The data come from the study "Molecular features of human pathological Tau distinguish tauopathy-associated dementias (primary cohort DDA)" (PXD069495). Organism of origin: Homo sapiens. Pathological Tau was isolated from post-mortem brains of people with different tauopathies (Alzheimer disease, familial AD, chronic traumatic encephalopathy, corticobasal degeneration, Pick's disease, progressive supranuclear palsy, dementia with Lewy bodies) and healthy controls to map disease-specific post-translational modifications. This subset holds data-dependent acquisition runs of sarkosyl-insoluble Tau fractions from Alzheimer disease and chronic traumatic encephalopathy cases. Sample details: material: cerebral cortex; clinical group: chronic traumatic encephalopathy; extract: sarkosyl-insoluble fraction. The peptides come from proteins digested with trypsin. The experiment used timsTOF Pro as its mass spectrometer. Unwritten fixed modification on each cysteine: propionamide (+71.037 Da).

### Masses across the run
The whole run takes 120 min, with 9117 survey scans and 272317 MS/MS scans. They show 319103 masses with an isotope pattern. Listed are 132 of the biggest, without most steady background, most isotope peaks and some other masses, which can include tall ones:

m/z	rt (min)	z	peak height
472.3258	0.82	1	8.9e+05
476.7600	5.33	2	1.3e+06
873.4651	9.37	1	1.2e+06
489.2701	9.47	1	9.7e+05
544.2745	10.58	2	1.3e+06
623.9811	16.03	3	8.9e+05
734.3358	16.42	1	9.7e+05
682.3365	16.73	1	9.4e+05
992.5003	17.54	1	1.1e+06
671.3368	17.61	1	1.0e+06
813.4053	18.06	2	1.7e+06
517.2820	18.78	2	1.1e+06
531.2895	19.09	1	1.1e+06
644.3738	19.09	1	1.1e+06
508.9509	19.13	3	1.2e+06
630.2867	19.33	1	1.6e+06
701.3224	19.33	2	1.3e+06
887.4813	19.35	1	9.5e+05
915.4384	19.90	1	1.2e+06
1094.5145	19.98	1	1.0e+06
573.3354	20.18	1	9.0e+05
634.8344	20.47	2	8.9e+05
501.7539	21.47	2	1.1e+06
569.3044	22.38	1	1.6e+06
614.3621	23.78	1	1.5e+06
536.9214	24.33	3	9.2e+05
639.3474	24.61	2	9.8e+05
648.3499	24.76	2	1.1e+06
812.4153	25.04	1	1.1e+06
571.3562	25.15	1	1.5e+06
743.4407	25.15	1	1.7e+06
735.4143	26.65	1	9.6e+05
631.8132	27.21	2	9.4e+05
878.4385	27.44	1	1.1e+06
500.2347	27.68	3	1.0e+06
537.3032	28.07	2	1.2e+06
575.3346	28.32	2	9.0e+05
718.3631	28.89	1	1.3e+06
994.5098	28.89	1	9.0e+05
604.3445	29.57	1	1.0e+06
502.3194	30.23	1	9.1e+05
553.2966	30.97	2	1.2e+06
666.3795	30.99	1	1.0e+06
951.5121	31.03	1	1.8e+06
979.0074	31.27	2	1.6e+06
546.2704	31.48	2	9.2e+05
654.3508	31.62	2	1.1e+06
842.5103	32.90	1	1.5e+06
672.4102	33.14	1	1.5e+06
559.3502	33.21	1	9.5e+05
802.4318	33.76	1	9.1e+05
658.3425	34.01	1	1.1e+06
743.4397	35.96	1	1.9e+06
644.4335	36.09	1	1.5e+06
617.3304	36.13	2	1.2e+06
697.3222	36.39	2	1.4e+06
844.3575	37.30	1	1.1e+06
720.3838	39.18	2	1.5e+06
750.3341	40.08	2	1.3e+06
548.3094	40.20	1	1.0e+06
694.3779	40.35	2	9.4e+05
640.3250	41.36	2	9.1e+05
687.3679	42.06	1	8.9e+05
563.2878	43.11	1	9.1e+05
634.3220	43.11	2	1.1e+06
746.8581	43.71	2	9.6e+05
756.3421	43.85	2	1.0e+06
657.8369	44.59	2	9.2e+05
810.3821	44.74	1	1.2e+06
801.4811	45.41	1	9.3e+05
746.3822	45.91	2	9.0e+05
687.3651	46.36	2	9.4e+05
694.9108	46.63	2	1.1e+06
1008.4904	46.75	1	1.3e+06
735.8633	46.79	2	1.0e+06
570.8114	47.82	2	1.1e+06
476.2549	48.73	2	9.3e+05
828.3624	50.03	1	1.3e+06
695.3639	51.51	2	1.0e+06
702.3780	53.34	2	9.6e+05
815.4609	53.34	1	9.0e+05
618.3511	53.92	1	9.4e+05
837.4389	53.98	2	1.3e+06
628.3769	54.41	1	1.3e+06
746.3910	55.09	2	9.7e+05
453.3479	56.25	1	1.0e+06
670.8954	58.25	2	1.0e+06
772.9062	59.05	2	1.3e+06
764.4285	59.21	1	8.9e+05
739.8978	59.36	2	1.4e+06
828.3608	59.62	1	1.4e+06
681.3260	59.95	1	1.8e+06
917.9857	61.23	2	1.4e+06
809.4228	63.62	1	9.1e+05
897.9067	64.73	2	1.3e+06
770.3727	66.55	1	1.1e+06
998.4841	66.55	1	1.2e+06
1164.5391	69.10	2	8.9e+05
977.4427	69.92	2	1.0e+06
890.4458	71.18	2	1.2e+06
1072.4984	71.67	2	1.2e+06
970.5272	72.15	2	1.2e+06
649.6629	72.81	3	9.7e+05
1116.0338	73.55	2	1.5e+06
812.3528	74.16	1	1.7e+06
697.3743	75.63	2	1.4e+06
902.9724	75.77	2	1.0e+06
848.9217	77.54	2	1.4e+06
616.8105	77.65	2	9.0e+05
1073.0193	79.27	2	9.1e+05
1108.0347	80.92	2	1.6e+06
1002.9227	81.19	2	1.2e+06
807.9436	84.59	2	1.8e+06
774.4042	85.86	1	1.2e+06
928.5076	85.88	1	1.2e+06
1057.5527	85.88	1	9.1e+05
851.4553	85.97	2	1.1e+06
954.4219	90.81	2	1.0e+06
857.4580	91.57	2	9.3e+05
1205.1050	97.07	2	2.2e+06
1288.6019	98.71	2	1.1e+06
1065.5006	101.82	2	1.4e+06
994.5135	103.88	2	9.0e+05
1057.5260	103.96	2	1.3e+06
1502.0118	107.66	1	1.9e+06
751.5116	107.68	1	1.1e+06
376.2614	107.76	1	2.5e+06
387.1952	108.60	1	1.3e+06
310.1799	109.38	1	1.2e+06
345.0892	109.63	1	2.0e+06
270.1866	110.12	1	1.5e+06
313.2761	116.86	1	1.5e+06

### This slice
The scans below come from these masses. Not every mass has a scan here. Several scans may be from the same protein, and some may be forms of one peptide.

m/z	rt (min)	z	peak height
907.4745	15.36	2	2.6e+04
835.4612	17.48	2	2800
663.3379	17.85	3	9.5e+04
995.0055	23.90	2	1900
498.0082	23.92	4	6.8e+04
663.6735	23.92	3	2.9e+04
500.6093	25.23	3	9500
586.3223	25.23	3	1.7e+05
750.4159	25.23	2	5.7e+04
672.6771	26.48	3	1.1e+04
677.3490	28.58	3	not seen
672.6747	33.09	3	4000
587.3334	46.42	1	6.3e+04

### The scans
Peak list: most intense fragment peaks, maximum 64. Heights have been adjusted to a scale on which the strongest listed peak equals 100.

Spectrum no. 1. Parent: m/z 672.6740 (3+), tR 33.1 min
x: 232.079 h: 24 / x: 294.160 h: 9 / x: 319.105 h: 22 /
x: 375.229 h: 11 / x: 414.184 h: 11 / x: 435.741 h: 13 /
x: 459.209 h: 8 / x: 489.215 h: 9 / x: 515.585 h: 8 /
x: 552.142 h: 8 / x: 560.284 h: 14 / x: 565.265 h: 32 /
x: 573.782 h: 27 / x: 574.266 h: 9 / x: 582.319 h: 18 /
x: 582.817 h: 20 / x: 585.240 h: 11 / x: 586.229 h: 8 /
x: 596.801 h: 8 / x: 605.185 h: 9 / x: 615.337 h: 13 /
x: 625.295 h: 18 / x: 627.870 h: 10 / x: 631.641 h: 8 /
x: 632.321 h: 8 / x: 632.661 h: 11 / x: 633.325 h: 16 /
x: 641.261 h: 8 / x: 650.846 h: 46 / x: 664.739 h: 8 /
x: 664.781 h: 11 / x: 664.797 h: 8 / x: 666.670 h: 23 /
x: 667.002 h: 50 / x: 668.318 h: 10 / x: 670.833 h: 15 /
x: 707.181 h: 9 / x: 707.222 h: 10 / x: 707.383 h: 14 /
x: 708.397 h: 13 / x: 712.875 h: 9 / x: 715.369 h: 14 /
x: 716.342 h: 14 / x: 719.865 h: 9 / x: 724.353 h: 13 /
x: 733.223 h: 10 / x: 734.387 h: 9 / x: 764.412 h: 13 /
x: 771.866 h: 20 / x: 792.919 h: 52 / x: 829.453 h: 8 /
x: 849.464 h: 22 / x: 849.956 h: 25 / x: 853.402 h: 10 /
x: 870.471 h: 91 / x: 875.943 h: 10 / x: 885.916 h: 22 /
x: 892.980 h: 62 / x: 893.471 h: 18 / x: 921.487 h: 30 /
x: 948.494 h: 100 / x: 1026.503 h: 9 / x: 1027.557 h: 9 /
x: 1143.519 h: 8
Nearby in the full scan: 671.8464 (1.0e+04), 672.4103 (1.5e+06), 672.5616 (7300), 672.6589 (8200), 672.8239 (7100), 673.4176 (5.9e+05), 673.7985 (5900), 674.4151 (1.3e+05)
Peak assignments: y3 at 375.23, y9 at 870.47, y9^2 at 435.74, y11^2 at 582.32, y12^2 at 650.85, y13^2 at 707.38, y14^2 at 764.41, y15^2 at 792.92, y16^2 at 849.46, y17^2 at 892.98, y18^2 at 921.49, b2 at 232.08, b3 at 319.11, b5 at 489.22, b7 at 716.34, b8 at 853.40, b10^2 at 573.78, b15^2 at 771.87, b17^2 at 885.92, b4-18 at 414.18, b6-18 at 585.24, b6-17 at 586.23, b10-17^2 at 565.27, precursor-18^3 at 666.67, precursor-17^3 at 667.00, int HK(fo) at 294.16, y11^2 13C at 582.82
Candidates, best first:
1. CGSLGNIHHK(fo)PGGGQVEVK [0.90]
Protein: Microtubule-associated protein tau (MAPT, P10636)

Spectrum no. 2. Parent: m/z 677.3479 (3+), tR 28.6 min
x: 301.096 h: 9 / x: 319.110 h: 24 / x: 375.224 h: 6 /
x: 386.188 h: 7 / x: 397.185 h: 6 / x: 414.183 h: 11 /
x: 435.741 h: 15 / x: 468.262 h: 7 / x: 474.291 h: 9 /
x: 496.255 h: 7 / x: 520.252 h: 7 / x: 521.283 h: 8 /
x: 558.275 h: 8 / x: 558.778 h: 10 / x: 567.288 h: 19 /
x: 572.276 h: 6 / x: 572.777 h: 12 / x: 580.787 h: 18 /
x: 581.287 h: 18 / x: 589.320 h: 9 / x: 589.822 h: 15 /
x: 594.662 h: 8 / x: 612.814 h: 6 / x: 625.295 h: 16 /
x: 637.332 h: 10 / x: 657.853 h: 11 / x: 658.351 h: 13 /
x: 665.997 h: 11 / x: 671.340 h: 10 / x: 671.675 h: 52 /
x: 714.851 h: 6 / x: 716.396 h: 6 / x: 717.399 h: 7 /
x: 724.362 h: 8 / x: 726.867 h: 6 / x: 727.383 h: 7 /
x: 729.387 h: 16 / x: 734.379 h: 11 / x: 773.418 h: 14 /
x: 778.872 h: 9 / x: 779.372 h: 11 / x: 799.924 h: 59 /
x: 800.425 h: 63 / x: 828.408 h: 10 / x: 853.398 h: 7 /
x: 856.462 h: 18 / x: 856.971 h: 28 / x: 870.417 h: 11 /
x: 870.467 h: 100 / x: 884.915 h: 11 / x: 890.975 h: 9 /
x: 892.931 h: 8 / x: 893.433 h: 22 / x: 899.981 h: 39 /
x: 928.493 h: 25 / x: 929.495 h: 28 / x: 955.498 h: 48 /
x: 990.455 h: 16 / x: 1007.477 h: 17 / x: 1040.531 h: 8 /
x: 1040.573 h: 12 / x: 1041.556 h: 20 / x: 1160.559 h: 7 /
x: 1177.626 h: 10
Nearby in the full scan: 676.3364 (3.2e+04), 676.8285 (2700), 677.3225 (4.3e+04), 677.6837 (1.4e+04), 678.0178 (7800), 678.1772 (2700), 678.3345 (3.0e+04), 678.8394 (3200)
Compared with scan 1, this peptide measures about 14.02 Da heavier. The peaks in common include that scan's b3, b8, y3, y9 and y9^2. Moved by the same mass, divided by the ion's charge: scan 1's b10^2 to 580.79, b15^2 to 778.87, b17^2 to 892.93, y11^2 to 589.32, y12^2 to 657.85.
Peak assignments: y3 at 375.22, y4 at 474.29, y7 at 716.40, y8 at 773.42, y9 at 870.47, y9^2 at 435.74, y10 at 1040.57, y11 at 1177.63, y11^2 at 589.32, y12^2 at 657.85, y15^2 at 799.92, y16^2 at 856.46, y17^2 at 899.98, y18^2 at 928.49, b3 at 319.11, b8 at 853.40, b9 at 990.46, b10 at 1160.56, b10^2 at 580.79, b14^2 at 714.85, b15^2 at 778.87, b16^2 at 828.41, b17^2 at 892.93, y17-18^2 at 890.98, b3-18 at 301.10, b4-18 at 414.18, b10-17^2 at 572.28, precursor-18^3 at 671.34, precursor-17^3 at 671.68, int PGGGQ at 397.19, int PGGGQV at 496.26, b10^2 13C at 581.29, y12^2 13C at 658.35, b15^2 13C at 779.37, y15^2 13C at 800.43, y16^2 13C at 856.97
Candidates, best first:
1. CGSLGNIHHK(ac)PGGGQVEVK [0.90]
Protein: Microtubule-associated protein tau (MAPT, P10636)

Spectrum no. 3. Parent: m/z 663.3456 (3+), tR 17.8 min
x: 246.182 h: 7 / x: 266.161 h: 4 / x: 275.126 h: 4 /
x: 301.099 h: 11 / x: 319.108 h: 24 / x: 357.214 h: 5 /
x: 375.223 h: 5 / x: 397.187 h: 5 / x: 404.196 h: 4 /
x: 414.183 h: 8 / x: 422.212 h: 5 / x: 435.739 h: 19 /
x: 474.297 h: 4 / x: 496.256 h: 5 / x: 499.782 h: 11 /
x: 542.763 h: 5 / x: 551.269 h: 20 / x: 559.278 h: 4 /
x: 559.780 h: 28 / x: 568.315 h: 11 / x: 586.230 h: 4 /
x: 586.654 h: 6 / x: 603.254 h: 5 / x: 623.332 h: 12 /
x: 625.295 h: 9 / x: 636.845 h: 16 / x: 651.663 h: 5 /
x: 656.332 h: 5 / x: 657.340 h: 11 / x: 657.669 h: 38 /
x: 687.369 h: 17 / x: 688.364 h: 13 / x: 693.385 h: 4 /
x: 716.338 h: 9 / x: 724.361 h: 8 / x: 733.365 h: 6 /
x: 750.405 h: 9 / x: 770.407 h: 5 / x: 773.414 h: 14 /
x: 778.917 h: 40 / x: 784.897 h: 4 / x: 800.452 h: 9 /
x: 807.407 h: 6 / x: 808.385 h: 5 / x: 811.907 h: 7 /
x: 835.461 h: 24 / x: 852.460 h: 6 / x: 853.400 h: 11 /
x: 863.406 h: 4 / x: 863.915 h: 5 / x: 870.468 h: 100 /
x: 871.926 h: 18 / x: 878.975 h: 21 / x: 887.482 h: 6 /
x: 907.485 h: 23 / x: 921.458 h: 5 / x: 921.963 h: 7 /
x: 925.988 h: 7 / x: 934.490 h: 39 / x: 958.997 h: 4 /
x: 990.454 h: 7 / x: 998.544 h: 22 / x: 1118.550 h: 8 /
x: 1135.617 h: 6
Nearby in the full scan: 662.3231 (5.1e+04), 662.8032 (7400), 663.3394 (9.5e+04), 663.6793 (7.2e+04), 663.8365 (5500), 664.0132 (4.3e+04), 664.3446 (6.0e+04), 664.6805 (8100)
Relative to scan 1, this peptide measures about 27.99 Da lighter. The peaks in common include scan 1's b3, b7, b8, y3, y9 and y9^2. Shifted by that mass, divided by the ion's charge: that scan's b10^2 to 559.78, b17^2 to 871.93, y11^2 to 568.32, y12^2 to 636.85, y13^2 to 693.39.
Peak assignments: y2 at 246.18, y3 at 375.22, y4 at 474.30, y8 at 773.41, y9 at 870.47, y9^2 at 435.74, y10^2 at 499.78, y11 at 1135.62, y11^2 at 568.32, y12^2 at 636.85, y13^2 at 693.39, y14^2 at 750.41, y15^2 at 778.92, y16^2 at 835.46, y17^2 at 878.98, y18^2 at 907.49, b3 at 319.11, b6 at 603.25, b7 at 716.34, b8 at 853.40, b9 at 990.45, b10 at 1118.55, b10^2 at 559.78, b16^2 at 807.41, b17^2 at 871.93, b18^2 at 921.46, y3-18 at 357.21, y9-18 at 852.46, y15-17^2 at 770.41, b3-18 at 301.10, b4-18 at 414.18, b6-17 at 586.23, b10-17^2 at 551.27, b17-17^2 at 863.41, precursor-18^3 at 657.34, precursor-17^3 at 657.67, int HK at 266.16, int HH at 275.13, int GNIH at 422.21, b17-17^2 13C at 863.92, b18^2 13C at 921.96
Candidates, best first:
1. CGSLGNIHHKPGGGQVEVK [0.99]
Protein: Microtubule-associated protein tau (MAPT, P10636)

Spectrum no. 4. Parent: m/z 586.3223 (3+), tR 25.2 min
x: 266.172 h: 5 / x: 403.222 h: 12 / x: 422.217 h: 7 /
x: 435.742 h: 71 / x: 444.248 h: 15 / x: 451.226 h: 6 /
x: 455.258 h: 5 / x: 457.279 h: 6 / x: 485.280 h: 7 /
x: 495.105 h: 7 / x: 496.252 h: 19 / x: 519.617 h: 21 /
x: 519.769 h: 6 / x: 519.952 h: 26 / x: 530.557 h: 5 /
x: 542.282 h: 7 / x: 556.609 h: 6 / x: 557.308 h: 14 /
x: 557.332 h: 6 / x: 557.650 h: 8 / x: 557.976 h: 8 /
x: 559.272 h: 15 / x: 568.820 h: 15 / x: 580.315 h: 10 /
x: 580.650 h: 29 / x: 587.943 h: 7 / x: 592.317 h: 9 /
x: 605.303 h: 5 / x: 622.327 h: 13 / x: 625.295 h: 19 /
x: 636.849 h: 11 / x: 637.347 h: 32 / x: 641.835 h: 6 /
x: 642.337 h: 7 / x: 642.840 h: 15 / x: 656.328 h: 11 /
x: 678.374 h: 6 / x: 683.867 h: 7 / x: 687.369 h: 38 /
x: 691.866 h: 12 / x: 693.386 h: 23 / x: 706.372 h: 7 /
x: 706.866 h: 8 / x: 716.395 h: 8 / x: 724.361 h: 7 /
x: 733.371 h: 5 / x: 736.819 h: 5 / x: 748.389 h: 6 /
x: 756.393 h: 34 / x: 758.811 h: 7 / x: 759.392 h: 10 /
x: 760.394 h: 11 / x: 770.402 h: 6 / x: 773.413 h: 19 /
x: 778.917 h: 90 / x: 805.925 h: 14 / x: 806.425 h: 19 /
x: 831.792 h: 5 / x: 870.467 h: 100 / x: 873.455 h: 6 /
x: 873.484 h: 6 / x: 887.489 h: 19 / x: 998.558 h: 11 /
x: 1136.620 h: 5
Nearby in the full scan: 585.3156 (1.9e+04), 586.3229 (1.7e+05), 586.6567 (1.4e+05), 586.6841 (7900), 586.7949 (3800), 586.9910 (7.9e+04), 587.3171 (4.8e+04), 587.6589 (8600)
Against scan 3, the neutral mass is about 231.07 Da lighter. The peaks in common include that scan's y8, y9, y9^2, y12^2, y13^2 and y15^2. Moved by the same mass, divided by the ion's charge: scan 3's b7 to 485.28 (b5 here), b8 to 622.33 (b6 here), b9 to 759.39 (b7 here), b10 to 887.49 (b8 here), b10^2 to 444.25 (b8^2 here).
Peak assignments: y7 at 716.40, y8 at 773.41, y9 at 870.47, y9^2 at 435.74, y10 at 998.56, y12^2 at 636.85, y13^2 at 693.39, y15^2 at 778.92, y15^3 at 519.62, y16^3 at 557.31, b5 at 485.28, b6 at 622.33, b7 at 759.39, b8 at 887.49, b8^2 at 444.25, b13^2 at 642.34, b14^2 at 691.87, b15^2 at 756.39, b16^2 at 805.93, y15-17^2 at 770.40, b6-17 at 605.30, a5 at 457.28, precursor-18^3 at 580.32, precursor-17^3 at 580.65, int HHK at 403.22, int GNIH at 422.22, int PGGGQV at 496.25, y15^3 13C at 519.95, b16^2 13C at 806.43
Candidates, best first:
1. SLGNIHHKPGGGQVEVK [0.99]
Protein: Microtubule-associated protein tau (MAPT, P10636)

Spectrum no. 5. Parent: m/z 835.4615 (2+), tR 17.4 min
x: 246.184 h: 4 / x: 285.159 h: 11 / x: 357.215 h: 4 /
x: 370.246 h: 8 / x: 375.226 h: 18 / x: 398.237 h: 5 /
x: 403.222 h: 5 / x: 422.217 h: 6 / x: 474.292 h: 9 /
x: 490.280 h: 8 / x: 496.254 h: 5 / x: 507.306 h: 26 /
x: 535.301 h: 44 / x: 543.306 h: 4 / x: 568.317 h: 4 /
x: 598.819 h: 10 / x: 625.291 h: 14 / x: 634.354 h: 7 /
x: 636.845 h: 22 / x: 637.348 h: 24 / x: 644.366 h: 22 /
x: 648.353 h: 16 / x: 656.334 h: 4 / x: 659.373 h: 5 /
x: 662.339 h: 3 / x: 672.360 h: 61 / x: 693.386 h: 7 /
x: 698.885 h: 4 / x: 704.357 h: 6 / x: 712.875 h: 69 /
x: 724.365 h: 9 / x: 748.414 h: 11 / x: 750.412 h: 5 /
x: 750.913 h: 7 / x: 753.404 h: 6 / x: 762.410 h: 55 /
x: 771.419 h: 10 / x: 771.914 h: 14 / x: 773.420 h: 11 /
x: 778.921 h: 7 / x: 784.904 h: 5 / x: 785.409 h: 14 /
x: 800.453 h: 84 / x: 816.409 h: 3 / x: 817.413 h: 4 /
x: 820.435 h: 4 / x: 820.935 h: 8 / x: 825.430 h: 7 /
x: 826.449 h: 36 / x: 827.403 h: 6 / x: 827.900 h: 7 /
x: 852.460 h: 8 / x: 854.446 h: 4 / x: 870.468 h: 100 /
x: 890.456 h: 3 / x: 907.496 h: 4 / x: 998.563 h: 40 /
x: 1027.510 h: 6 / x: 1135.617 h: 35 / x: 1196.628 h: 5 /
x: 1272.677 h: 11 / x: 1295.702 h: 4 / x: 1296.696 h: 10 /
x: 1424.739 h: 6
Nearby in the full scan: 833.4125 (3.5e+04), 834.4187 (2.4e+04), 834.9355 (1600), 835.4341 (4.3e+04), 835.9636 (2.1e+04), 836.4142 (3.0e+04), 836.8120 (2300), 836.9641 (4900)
Relative to scan 4, this peptide measures about 87.04 Da lighter. Recurring here: that scan's y8, y9, y10, y12^2, y13^2 and y15^2. Moved by the same mass, divided by the ion's charge: that scan's b5 to 398.24 (b4 here), b6 to 535.30 (b5 here), b7 to 672.36 (b6 here), b8 to 800.45 (b7 here), b13^2 to 598.82 (b12^2 here).
Peak assignments: y2 at 246.18, y3 at 375.23, y4 at 474.29, y6 at 659.37, y8 at 773.42, y9 at 870.47, y10 at 998.56, y11 at 1135.62, y11^2 at 568.32, y12 at 1272.68, y12^2 at 636.85, y13^2 at 693.39, y14^2 at 750.41, y15^2 at 778.92, b3 at 285.16, b4 at 398.24, b5 at 535.30, b6 at 672.36, b7 at 800.45, b12 at 1196.63, b12^2 at 598.82, b13 at 1295.70, b13^2 at 648.35, b14 at 1424.74, b14^2 at 712.88, b15^2 at 762.41, y3-18 at 357.22, y9-18 at 852.46, b14-17^2 at 704.36, b15-18^2 at 753.40, a4 at 370.25, a5 at 507.31, a6 at 644.37, precursor-18^2 at 826.45, int HHK at 403.22, int GNIH at 422.22, int PGGGQV at 496.25, y12^2 13C at 637.35, y14^2 13C at 750.91
Candidates, best first:
1. LGNIHHKPGGGQVEVK [0.99]
Protein: Microtubule-associated protein tau (MAPT, P10636)

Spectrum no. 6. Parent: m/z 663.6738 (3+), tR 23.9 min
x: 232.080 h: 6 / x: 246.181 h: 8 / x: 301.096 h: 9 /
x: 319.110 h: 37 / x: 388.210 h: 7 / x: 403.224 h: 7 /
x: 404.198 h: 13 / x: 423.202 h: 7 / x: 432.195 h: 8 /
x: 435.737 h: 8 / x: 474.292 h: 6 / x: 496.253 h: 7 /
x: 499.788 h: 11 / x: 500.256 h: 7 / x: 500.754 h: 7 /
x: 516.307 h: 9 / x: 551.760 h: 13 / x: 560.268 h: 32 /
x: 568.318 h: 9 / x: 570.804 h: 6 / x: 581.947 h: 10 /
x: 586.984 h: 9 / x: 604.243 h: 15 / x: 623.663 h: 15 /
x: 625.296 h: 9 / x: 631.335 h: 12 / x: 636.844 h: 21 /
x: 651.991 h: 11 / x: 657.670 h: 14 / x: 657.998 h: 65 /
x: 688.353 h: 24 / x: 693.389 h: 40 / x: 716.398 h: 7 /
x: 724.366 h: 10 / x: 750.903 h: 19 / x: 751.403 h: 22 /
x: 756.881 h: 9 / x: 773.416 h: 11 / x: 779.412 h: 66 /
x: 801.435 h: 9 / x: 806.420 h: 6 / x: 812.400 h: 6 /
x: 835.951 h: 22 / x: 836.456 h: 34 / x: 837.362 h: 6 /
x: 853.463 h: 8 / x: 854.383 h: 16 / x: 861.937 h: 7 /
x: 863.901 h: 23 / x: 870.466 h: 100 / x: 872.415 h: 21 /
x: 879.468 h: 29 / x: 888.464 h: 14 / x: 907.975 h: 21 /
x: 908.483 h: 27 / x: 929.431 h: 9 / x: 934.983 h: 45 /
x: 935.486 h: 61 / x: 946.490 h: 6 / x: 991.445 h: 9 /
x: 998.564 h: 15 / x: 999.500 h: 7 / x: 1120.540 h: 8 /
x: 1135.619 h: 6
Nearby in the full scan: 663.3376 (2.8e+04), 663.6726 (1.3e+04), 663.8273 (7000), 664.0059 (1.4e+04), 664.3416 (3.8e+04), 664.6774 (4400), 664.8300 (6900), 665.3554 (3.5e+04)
Against scan 3, this peptide measures about 0.98 Da heavier. The peaks in common include scan 3's y8, y9, y9^2, y10^2, y11, y11^2, y12^2 and y13^2. Shifted by that mass, divided by the ion's charge: that scan's b6 to 604.24, b8 to 854.38, b9 to 991.45, b10^2 to 560.27, b17^2 to 872.42.
Peak assignments: y2 at 246.18, y4 at 474.29, y7 at 716.40, y8 at 773.42, y9 at 870.47, y9^2 at 435.74, y10 at 998.56, y10^2 at 499.79, y11 at 1135.62, y11^2 at 568.32, y12^2 at 636.84, y13^2 at 693.39, y14^2 at 750.90, y15^2 at 779.41, y16^2 at 835.95, y17^2 at 879.47, y18^2 at 907.98, b3 at 319.11, b4 at 432.20, b6 at 604.24, b8 at 854.38, b9 at 991.45, b10^2 at 560.27, b17^2 at 872.42, b3-18 at 301.10, b8-17 at 837.36, b10-17^2 at 551.76, b17-17^2 at 863.90, a4 at 404.20, precursor-18^3 at 657.67, precursor-17^3 at 658.00, int IHH at 388.21, int GN(deam)IH at 423.20, int PGGGQV at 496.25, int IHHK at 516.31, y14^2 13C at 751.40, y16^2 13C at 836.46, y18^2 13C at 908.48
Candidates, best first:
1. CGSLGN(deam)IHHKPGGGQVEVK [0.99]
Protein: Microtubule-associated protein tau (MAPT, P10636)

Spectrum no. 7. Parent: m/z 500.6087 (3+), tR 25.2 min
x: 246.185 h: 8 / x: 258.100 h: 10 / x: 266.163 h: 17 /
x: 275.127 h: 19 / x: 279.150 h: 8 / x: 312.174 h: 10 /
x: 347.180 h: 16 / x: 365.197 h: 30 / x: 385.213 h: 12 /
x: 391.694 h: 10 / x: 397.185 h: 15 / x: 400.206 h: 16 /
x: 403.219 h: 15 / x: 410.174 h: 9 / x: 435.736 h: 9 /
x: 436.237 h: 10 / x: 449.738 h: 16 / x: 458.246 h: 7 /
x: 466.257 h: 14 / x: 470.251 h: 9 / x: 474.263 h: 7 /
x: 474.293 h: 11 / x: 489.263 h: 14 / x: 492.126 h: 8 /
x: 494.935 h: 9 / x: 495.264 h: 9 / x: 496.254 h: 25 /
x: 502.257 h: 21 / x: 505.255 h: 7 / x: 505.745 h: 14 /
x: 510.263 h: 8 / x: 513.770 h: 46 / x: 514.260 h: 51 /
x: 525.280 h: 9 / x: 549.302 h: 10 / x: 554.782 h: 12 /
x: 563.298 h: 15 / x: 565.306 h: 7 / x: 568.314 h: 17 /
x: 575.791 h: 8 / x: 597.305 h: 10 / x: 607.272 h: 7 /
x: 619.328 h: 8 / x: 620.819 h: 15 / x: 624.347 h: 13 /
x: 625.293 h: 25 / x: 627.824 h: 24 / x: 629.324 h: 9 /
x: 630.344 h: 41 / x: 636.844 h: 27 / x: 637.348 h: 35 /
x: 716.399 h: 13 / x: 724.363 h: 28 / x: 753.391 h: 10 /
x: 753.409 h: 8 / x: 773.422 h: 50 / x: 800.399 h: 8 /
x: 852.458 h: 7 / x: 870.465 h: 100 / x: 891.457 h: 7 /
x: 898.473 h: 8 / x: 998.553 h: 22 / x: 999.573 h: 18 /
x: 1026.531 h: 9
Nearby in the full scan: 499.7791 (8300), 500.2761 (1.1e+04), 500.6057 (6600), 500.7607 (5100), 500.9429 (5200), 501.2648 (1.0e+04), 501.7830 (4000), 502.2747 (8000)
Relative to scan 5, the neutral mass is about 170.10 Da lighter. Recurring here: that scan's y2, y4, y8, y9, y10, y11^2 and y12^2. Moved by the same mass, divided by the ion's charge: scan 5's b5 to 365.20 (b3 here), b6 to 502.26 (b4 here), b7 to 630.34 (b5 here), b12 to 1026.53 (b10 here), b12^2 to 513.77 (b10^2 here).
Peak assignments: y2 at 246.19, y4 at 474.29, y7 at 716.40, y8 at 773.42, y9 at 870.47, y9^2 at 435.74, y10 at 998.55, y11^2 at 568.31, y12^2 at 636.84, b3 at 365.20, b4 at 502.26, b5 at 630.34, b9 at 898.47, b9^2 at 449.74, b10 at 1026.53, b10^2 at 513.77, b11^2 at 563.30, b12^2 at 627.82, y9-18 at 852.46, b3-18 at 347.18, b10-17^2 at 505.26, b11-17^2 at 554.78, a4 at 474.26, precursor-17^3 at 494.94, int HK at 266.16, int HH at 275.13, int PGGGQ at 397.19, int HHK at 403.22, int PGGGQV at 496.25, y12^2 13C at 637.35
Candidates, best first:
1. NIHHKPGGGQVEVK [0.99]
Protein: Microtubule-associated protein tau (MAPT, P10636)

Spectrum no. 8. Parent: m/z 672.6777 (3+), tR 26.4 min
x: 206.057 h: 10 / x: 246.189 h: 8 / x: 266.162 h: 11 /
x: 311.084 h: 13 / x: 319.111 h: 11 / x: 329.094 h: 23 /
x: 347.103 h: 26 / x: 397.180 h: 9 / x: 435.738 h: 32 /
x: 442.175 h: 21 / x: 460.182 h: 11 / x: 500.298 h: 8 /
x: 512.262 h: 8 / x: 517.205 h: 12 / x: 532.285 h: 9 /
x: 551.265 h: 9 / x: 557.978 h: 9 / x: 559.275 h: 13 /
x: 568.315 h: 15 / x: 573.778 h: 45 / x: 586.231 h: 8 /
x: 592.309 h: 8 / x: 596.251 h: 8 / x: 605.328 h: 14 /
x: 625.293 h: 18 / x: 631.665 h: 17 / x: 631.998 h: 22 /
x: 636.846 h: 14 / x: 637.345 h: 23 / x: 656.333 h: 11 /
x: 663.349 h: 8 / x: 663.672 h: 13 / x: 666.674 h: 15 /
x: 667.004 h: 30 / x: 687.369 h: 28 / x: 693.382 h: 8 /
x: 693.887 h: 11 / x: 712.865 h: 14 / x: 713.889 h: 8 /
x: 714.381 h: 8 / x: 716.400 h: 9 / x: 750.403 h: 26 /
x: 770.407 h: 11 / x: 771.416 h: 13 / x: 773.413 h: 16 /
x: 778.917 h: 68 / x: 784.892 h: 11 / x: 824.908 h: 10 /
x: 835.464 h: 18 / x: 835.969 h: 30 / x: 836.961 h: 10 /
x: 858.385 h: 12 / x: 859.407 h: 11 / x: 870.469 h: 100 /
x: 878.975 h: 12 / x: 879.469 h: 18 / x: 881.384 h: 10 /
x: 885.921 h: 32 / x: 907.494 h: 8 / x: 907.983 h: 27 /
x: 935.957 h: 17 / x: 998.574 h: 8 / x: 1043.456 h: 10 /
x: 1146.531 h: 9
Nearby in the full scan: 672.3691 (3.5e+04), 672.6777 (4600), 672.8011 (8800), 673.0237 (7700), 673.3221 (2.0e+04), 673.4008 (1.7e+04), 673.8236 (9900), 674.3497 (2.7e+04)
Same precursor as scan 1, but 7 min earlier. A modification may sit on another residue here, which would move the fragments between the two sites. Recurring here: scan 1's b10^2, b17^2, y9 and y9^2.
Peak assignments: y7 at 716.40, y8 at 773.41, y9 at 870.47, y9^2 at 435.74, y10 at 998.57, y11^2 at 568.32, y12^2 at 636.85, y13^2 at 693.38, y14^2 at 750.40, y15^2 at 778.92, y16^2 at 835.46, y17^2 at 878.98, y18^2 at 907.49, y18^3 at 605.33, b3 at 347.10, b4 at 460.18, b5 at 517.21, b8 at 881.38, b10 at 1146.53, b10^2 at 573.78, b17^2 at 885.92, y15-17^2 at 770.41, b3-18 at 329.09, b4-18 at 442.18, a3 at 319.11, precursor-18^3 at 666.67, precursor-17^3 at 667.00, int HK at 266.16, int PGGGQ at 397.18, y12^2 13C at 637.35, y13^2 13C at 693.89, y16^2 13C at 835.97, y17^2 13C at 879.47
Candidates, best first:
1. (fo)-CGSLGNIHHKPGGGQVEVK [0.90]
Protein: Microtubule-associated protein tau (MAPT, P10636)

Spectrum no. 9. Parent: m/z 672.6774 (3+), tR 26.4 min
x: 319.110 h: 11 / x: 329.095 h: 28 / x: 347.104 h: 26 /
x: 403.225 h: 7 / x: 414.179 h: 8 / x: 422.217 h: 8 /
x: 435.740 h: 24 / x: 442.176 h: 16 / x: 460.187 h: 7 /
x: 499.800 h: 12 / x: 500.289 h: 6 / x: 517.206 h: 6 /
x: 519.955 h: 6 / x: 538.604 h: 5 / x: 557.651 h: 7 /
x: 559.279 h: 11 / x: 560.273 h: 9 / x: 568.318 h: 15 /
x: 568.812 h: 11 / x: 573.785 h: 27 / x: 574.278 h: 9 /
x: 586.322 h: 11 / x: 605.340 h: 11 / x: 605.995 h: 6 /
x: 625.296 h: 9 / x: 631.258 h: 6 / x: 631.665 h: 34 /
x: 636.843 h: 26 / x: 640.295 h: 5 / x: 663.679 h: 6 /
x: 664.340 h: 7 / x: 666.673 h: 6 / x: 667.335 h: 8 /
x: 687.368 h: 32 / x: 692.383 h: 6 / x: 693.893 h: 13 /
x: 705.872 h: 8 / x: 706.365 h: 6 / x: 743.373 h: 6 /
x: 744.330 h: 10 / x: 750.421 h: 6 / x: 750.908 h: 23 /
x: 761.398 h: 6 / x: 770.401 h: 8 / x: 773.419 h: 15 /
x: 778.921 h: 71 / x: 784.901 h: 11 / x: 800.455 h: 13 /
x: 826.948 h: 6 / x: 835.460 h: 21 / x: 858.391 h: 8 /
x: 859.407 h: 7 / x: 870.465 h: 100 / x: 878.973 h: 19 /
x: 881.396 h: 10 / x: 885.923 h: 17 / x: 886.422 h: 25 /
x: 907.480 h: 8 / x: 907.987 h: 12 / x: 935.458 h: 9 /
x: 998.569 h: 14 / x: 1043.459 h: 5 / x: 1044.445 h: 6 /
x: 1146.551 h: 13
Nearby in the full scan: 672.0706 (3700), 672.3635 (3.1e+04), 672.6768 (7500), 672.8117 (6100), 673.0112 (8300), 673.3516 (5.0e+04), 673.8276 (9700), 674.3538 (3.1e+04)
Same precursor as scan 8 and at about the same time. Shared peaks include that scan's y10, y11^2, y12^2, y14^2, y15^2, y16^2, y17^2 and y18^2.
Peak assignments: y8 at 773.42, y9 at 870.47, y9^2 at 435.74, y10 at 998.57, y11^2 at 568.32, y12^2 at 636.84, y14^2 at 750.42, y15^2 at 778.92, y16^2 at 835.46, y17^2 at 878.97, y17^3 at 586.32, y18^2 at 907.48, b3 at 347.10, b4 at 460.19, b5 at 517.21, b6 at 631.26, b7 at 744.33, b8 at 881.40, b10 at 1146.55, b10^2 at 573.79, b17^2 at 885.92, b18^2 at 935.46, y15-17^2 at 770.40, y16-17^2 at 826.95, b3-18 at 329.10, b4-18 at 442.18, a3 at 319.11, precursor-18^3 at 666.67, int HHK at 403.23, int GNIH at 422.22, b17^2 13C at 886.42, y18^2 13C at 907.99
Candidates, best first:
1. (fo)-CGSLGNIHHKPGGGQVEVK [0.85]
Protein: Microtubule-associated protein tau (MAPT, P10636)

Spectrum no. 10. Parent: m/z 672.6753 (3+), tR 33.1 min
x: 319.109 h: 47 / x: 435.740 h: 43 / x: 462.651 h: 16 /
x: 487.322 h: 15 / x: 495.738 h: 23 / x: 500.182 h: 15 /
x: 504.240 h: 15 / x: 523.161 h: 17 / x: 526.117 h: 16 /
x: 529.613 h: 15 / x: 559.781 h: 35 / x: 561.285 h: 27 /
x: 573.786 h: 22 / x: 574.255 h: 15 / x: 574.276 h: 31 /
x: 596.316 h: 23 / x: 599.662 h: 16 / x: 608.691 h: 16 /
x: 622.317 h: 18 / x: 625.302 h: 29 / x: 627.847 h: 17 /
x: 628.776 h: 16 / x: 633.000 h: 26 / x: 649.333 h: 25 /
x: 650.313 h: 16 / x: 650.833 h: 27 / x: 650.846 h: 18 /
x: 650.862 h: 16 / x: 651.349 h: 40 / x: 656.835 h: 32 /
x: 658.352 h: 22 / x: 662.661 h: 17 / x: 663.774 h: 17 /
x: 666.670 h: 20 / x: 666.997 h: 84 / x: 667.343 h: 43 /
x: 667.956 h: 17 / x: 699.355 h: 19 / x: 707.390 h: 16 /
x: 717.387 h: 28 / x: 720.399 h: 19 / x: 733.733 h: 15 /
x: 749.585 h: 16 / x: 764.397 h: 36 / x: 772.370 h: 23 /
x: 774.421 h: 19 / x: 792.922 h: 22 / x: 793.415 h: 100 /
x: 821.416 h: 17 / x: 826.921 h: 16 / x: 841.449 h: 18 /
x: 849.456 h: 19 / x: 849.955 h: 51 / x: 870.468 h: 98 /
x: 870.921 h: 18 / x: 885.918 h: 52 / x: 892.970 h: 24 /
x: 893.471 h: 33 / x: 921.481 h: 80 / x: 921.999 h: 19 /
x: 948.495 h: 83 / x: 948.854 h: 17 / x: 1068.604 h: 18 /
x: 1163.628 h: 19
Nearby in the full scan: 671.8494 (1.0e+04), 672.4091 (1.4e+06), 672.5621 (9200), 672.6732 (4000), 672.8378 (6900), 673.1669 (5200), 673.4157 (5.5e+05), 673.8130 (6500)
Same precursor as scan 1 and at about the same time. Recurring here: that scan's y9^2, y12^2, y13^2, y14^2, y15^2, y16^2, y17^2 and y18^2.
Peak assignments: y9 at 870.47, y9^2 at 435.74, y11 at 1163.63, y12^2 at 650.85, y13^2 at 707.39, y14^2 at 764.40, y15^2 at 792.92, y16^2 at 849.46, y17^2 at 892.97, y18^2 at 921.48, b3 at 319.11, b9^2 at 495.74, b10^2 at 573.79, b11^2 at 622.32, b16^2 at 821.42, b17^2 at 885.92, y7-17 at 699.36, precursor-18^3 at 666.67, precursor-17^3 at 667.00, y17^2 13C at 893.47
Candidates, best first:
1. CGSLGNIHHK(fo)PGGGQVEVK [0.90]
Protein: Microtubule-associated protein tau (MAPT, P10636)

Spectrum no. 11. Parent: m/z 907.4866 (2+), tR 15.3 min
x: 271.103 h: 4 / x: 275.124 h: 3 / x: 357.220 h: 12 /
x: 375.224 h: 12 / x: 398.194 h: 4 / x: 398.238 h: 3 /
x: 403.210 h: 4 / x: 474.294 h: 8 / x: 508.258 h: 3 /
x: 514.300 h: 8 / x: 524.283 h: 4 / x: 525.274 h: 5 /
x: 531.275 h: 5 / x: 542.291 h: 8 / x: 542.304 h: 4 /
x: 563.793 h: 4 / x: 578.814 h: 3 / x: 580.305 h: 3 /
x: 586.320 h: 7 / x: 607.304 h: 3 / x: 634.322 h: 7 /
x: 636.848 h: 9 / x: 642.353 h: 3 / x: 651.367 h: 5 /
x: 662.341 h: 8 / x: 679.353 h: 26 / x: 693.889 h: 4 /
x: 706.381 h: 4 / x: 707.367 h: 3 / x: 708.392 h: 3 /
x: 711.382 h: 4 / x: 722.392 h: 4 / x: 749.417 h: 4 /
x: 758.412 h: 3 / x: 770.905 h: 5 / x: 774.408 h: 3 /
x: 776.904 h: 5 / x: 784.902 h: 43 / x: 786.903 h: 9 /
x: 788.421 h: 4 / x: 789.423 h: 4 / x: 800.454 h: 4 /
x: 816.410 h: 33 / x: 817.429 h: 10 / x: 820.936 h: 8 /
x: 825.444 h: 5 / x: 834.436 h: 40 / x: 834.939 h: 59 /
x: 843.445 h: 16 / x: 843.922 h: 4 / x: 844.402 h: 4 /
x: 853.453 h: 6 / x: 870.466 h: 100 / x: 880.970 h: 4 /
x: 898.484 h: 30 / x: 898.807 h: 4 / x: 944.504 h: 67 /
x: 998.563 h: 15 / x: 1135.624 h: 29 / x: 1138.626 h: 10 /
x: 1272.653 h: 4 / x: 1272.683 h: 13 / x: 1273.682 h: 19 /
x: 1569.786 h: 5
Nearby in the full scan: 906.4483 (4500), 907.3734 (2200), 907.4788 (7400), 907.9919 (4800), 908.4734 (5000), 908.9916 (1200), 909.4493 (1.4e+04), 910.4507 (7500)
Relative to scan 4, the neutral mass is about 57.01 Da heavier. Shared peaks include that scan's y9, y10 and y12^2. Moved by the same mass, divided by the ion's charge: that scan's b5 to 542.29 (b6 here), b6 to 679.35 (b7 here), b7 to 816.41 (b8 here), b8 to 944.50 (b9 here), b15^2 to 784.90 (b16^2 here).
Peak assignments: y3 at 375.22, y4 at 474.29, y9 at 870.47, y10 at 998.56, y11 at 1135.62, y12 at 1272.68, y12^2 at 636.85, b6 at 542.29, b7 at 679.35, b8 at 816.41, b9 at 944.50, b16^2 at 784.90, b17^2 at 834.44, y6-17 at 642.35, b6-18 at 524.28, b6-17 at 525.27, b15-18^2 at 711.38, a6 at 514.30, a8 at 788.42, precursor-18^2 at 898.48, int HH at 275.12, int LGNI at 398.24, b17^2 13C at 834.94, y12 13C at 1273.68
Candidates, best first:
1. GSLGNIHHKPGGGQVEVK [0.90]
Protein: Microtubule-associated protein tau (MAPT, P10636)

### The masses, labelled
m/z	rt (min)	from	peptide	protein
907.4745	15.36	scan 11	GSLGNIHHKPGGGQVEVK	MAPT
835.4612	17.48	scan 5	LGNIHHKPGGGQVEVK	MAPT
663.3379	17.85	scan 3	CGSLGNIHHKPGGGQVEVK	MAPT
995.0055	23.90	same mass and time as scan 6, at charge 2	CGSLGN(deam)IHHKPGGGQVEVK	MAPT
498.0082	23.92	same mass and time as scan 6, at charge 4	CGSLGN(deam)IHHKPGGGQVEVK	MAPT
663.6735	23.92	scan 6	CGSLGN(deam)IHHKPGGGQVEVK	MAPT
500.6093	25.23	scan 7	NIHHKPGGGQVEVK	MAPT
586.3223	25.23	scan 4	SLGNIHHKPGGGQVEVK	MAPT
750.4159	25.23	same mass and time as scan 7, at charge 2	NIHHKPGGGQVEVK	MAPT
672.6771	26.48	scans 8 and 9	(fo)-CGSLGNIHHKPGGGQVEVK	MAPT
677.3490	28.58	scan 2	CGSLGNIHHK(ac)PGGGQVEVK	MAPT
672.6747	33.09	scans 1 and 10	CGSLGNIHHK(fo)PGGGQVEVK	MAPT
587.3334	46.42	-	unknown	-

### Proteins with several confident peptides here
- Scans 1, 2, 3, 4, 5, 6, 7, 8, 9, 10 and 11: 5 peptides of Microtubule-associated protein tau (MAPT, P10636). These scans cover residues 639-657 of its 758 residues.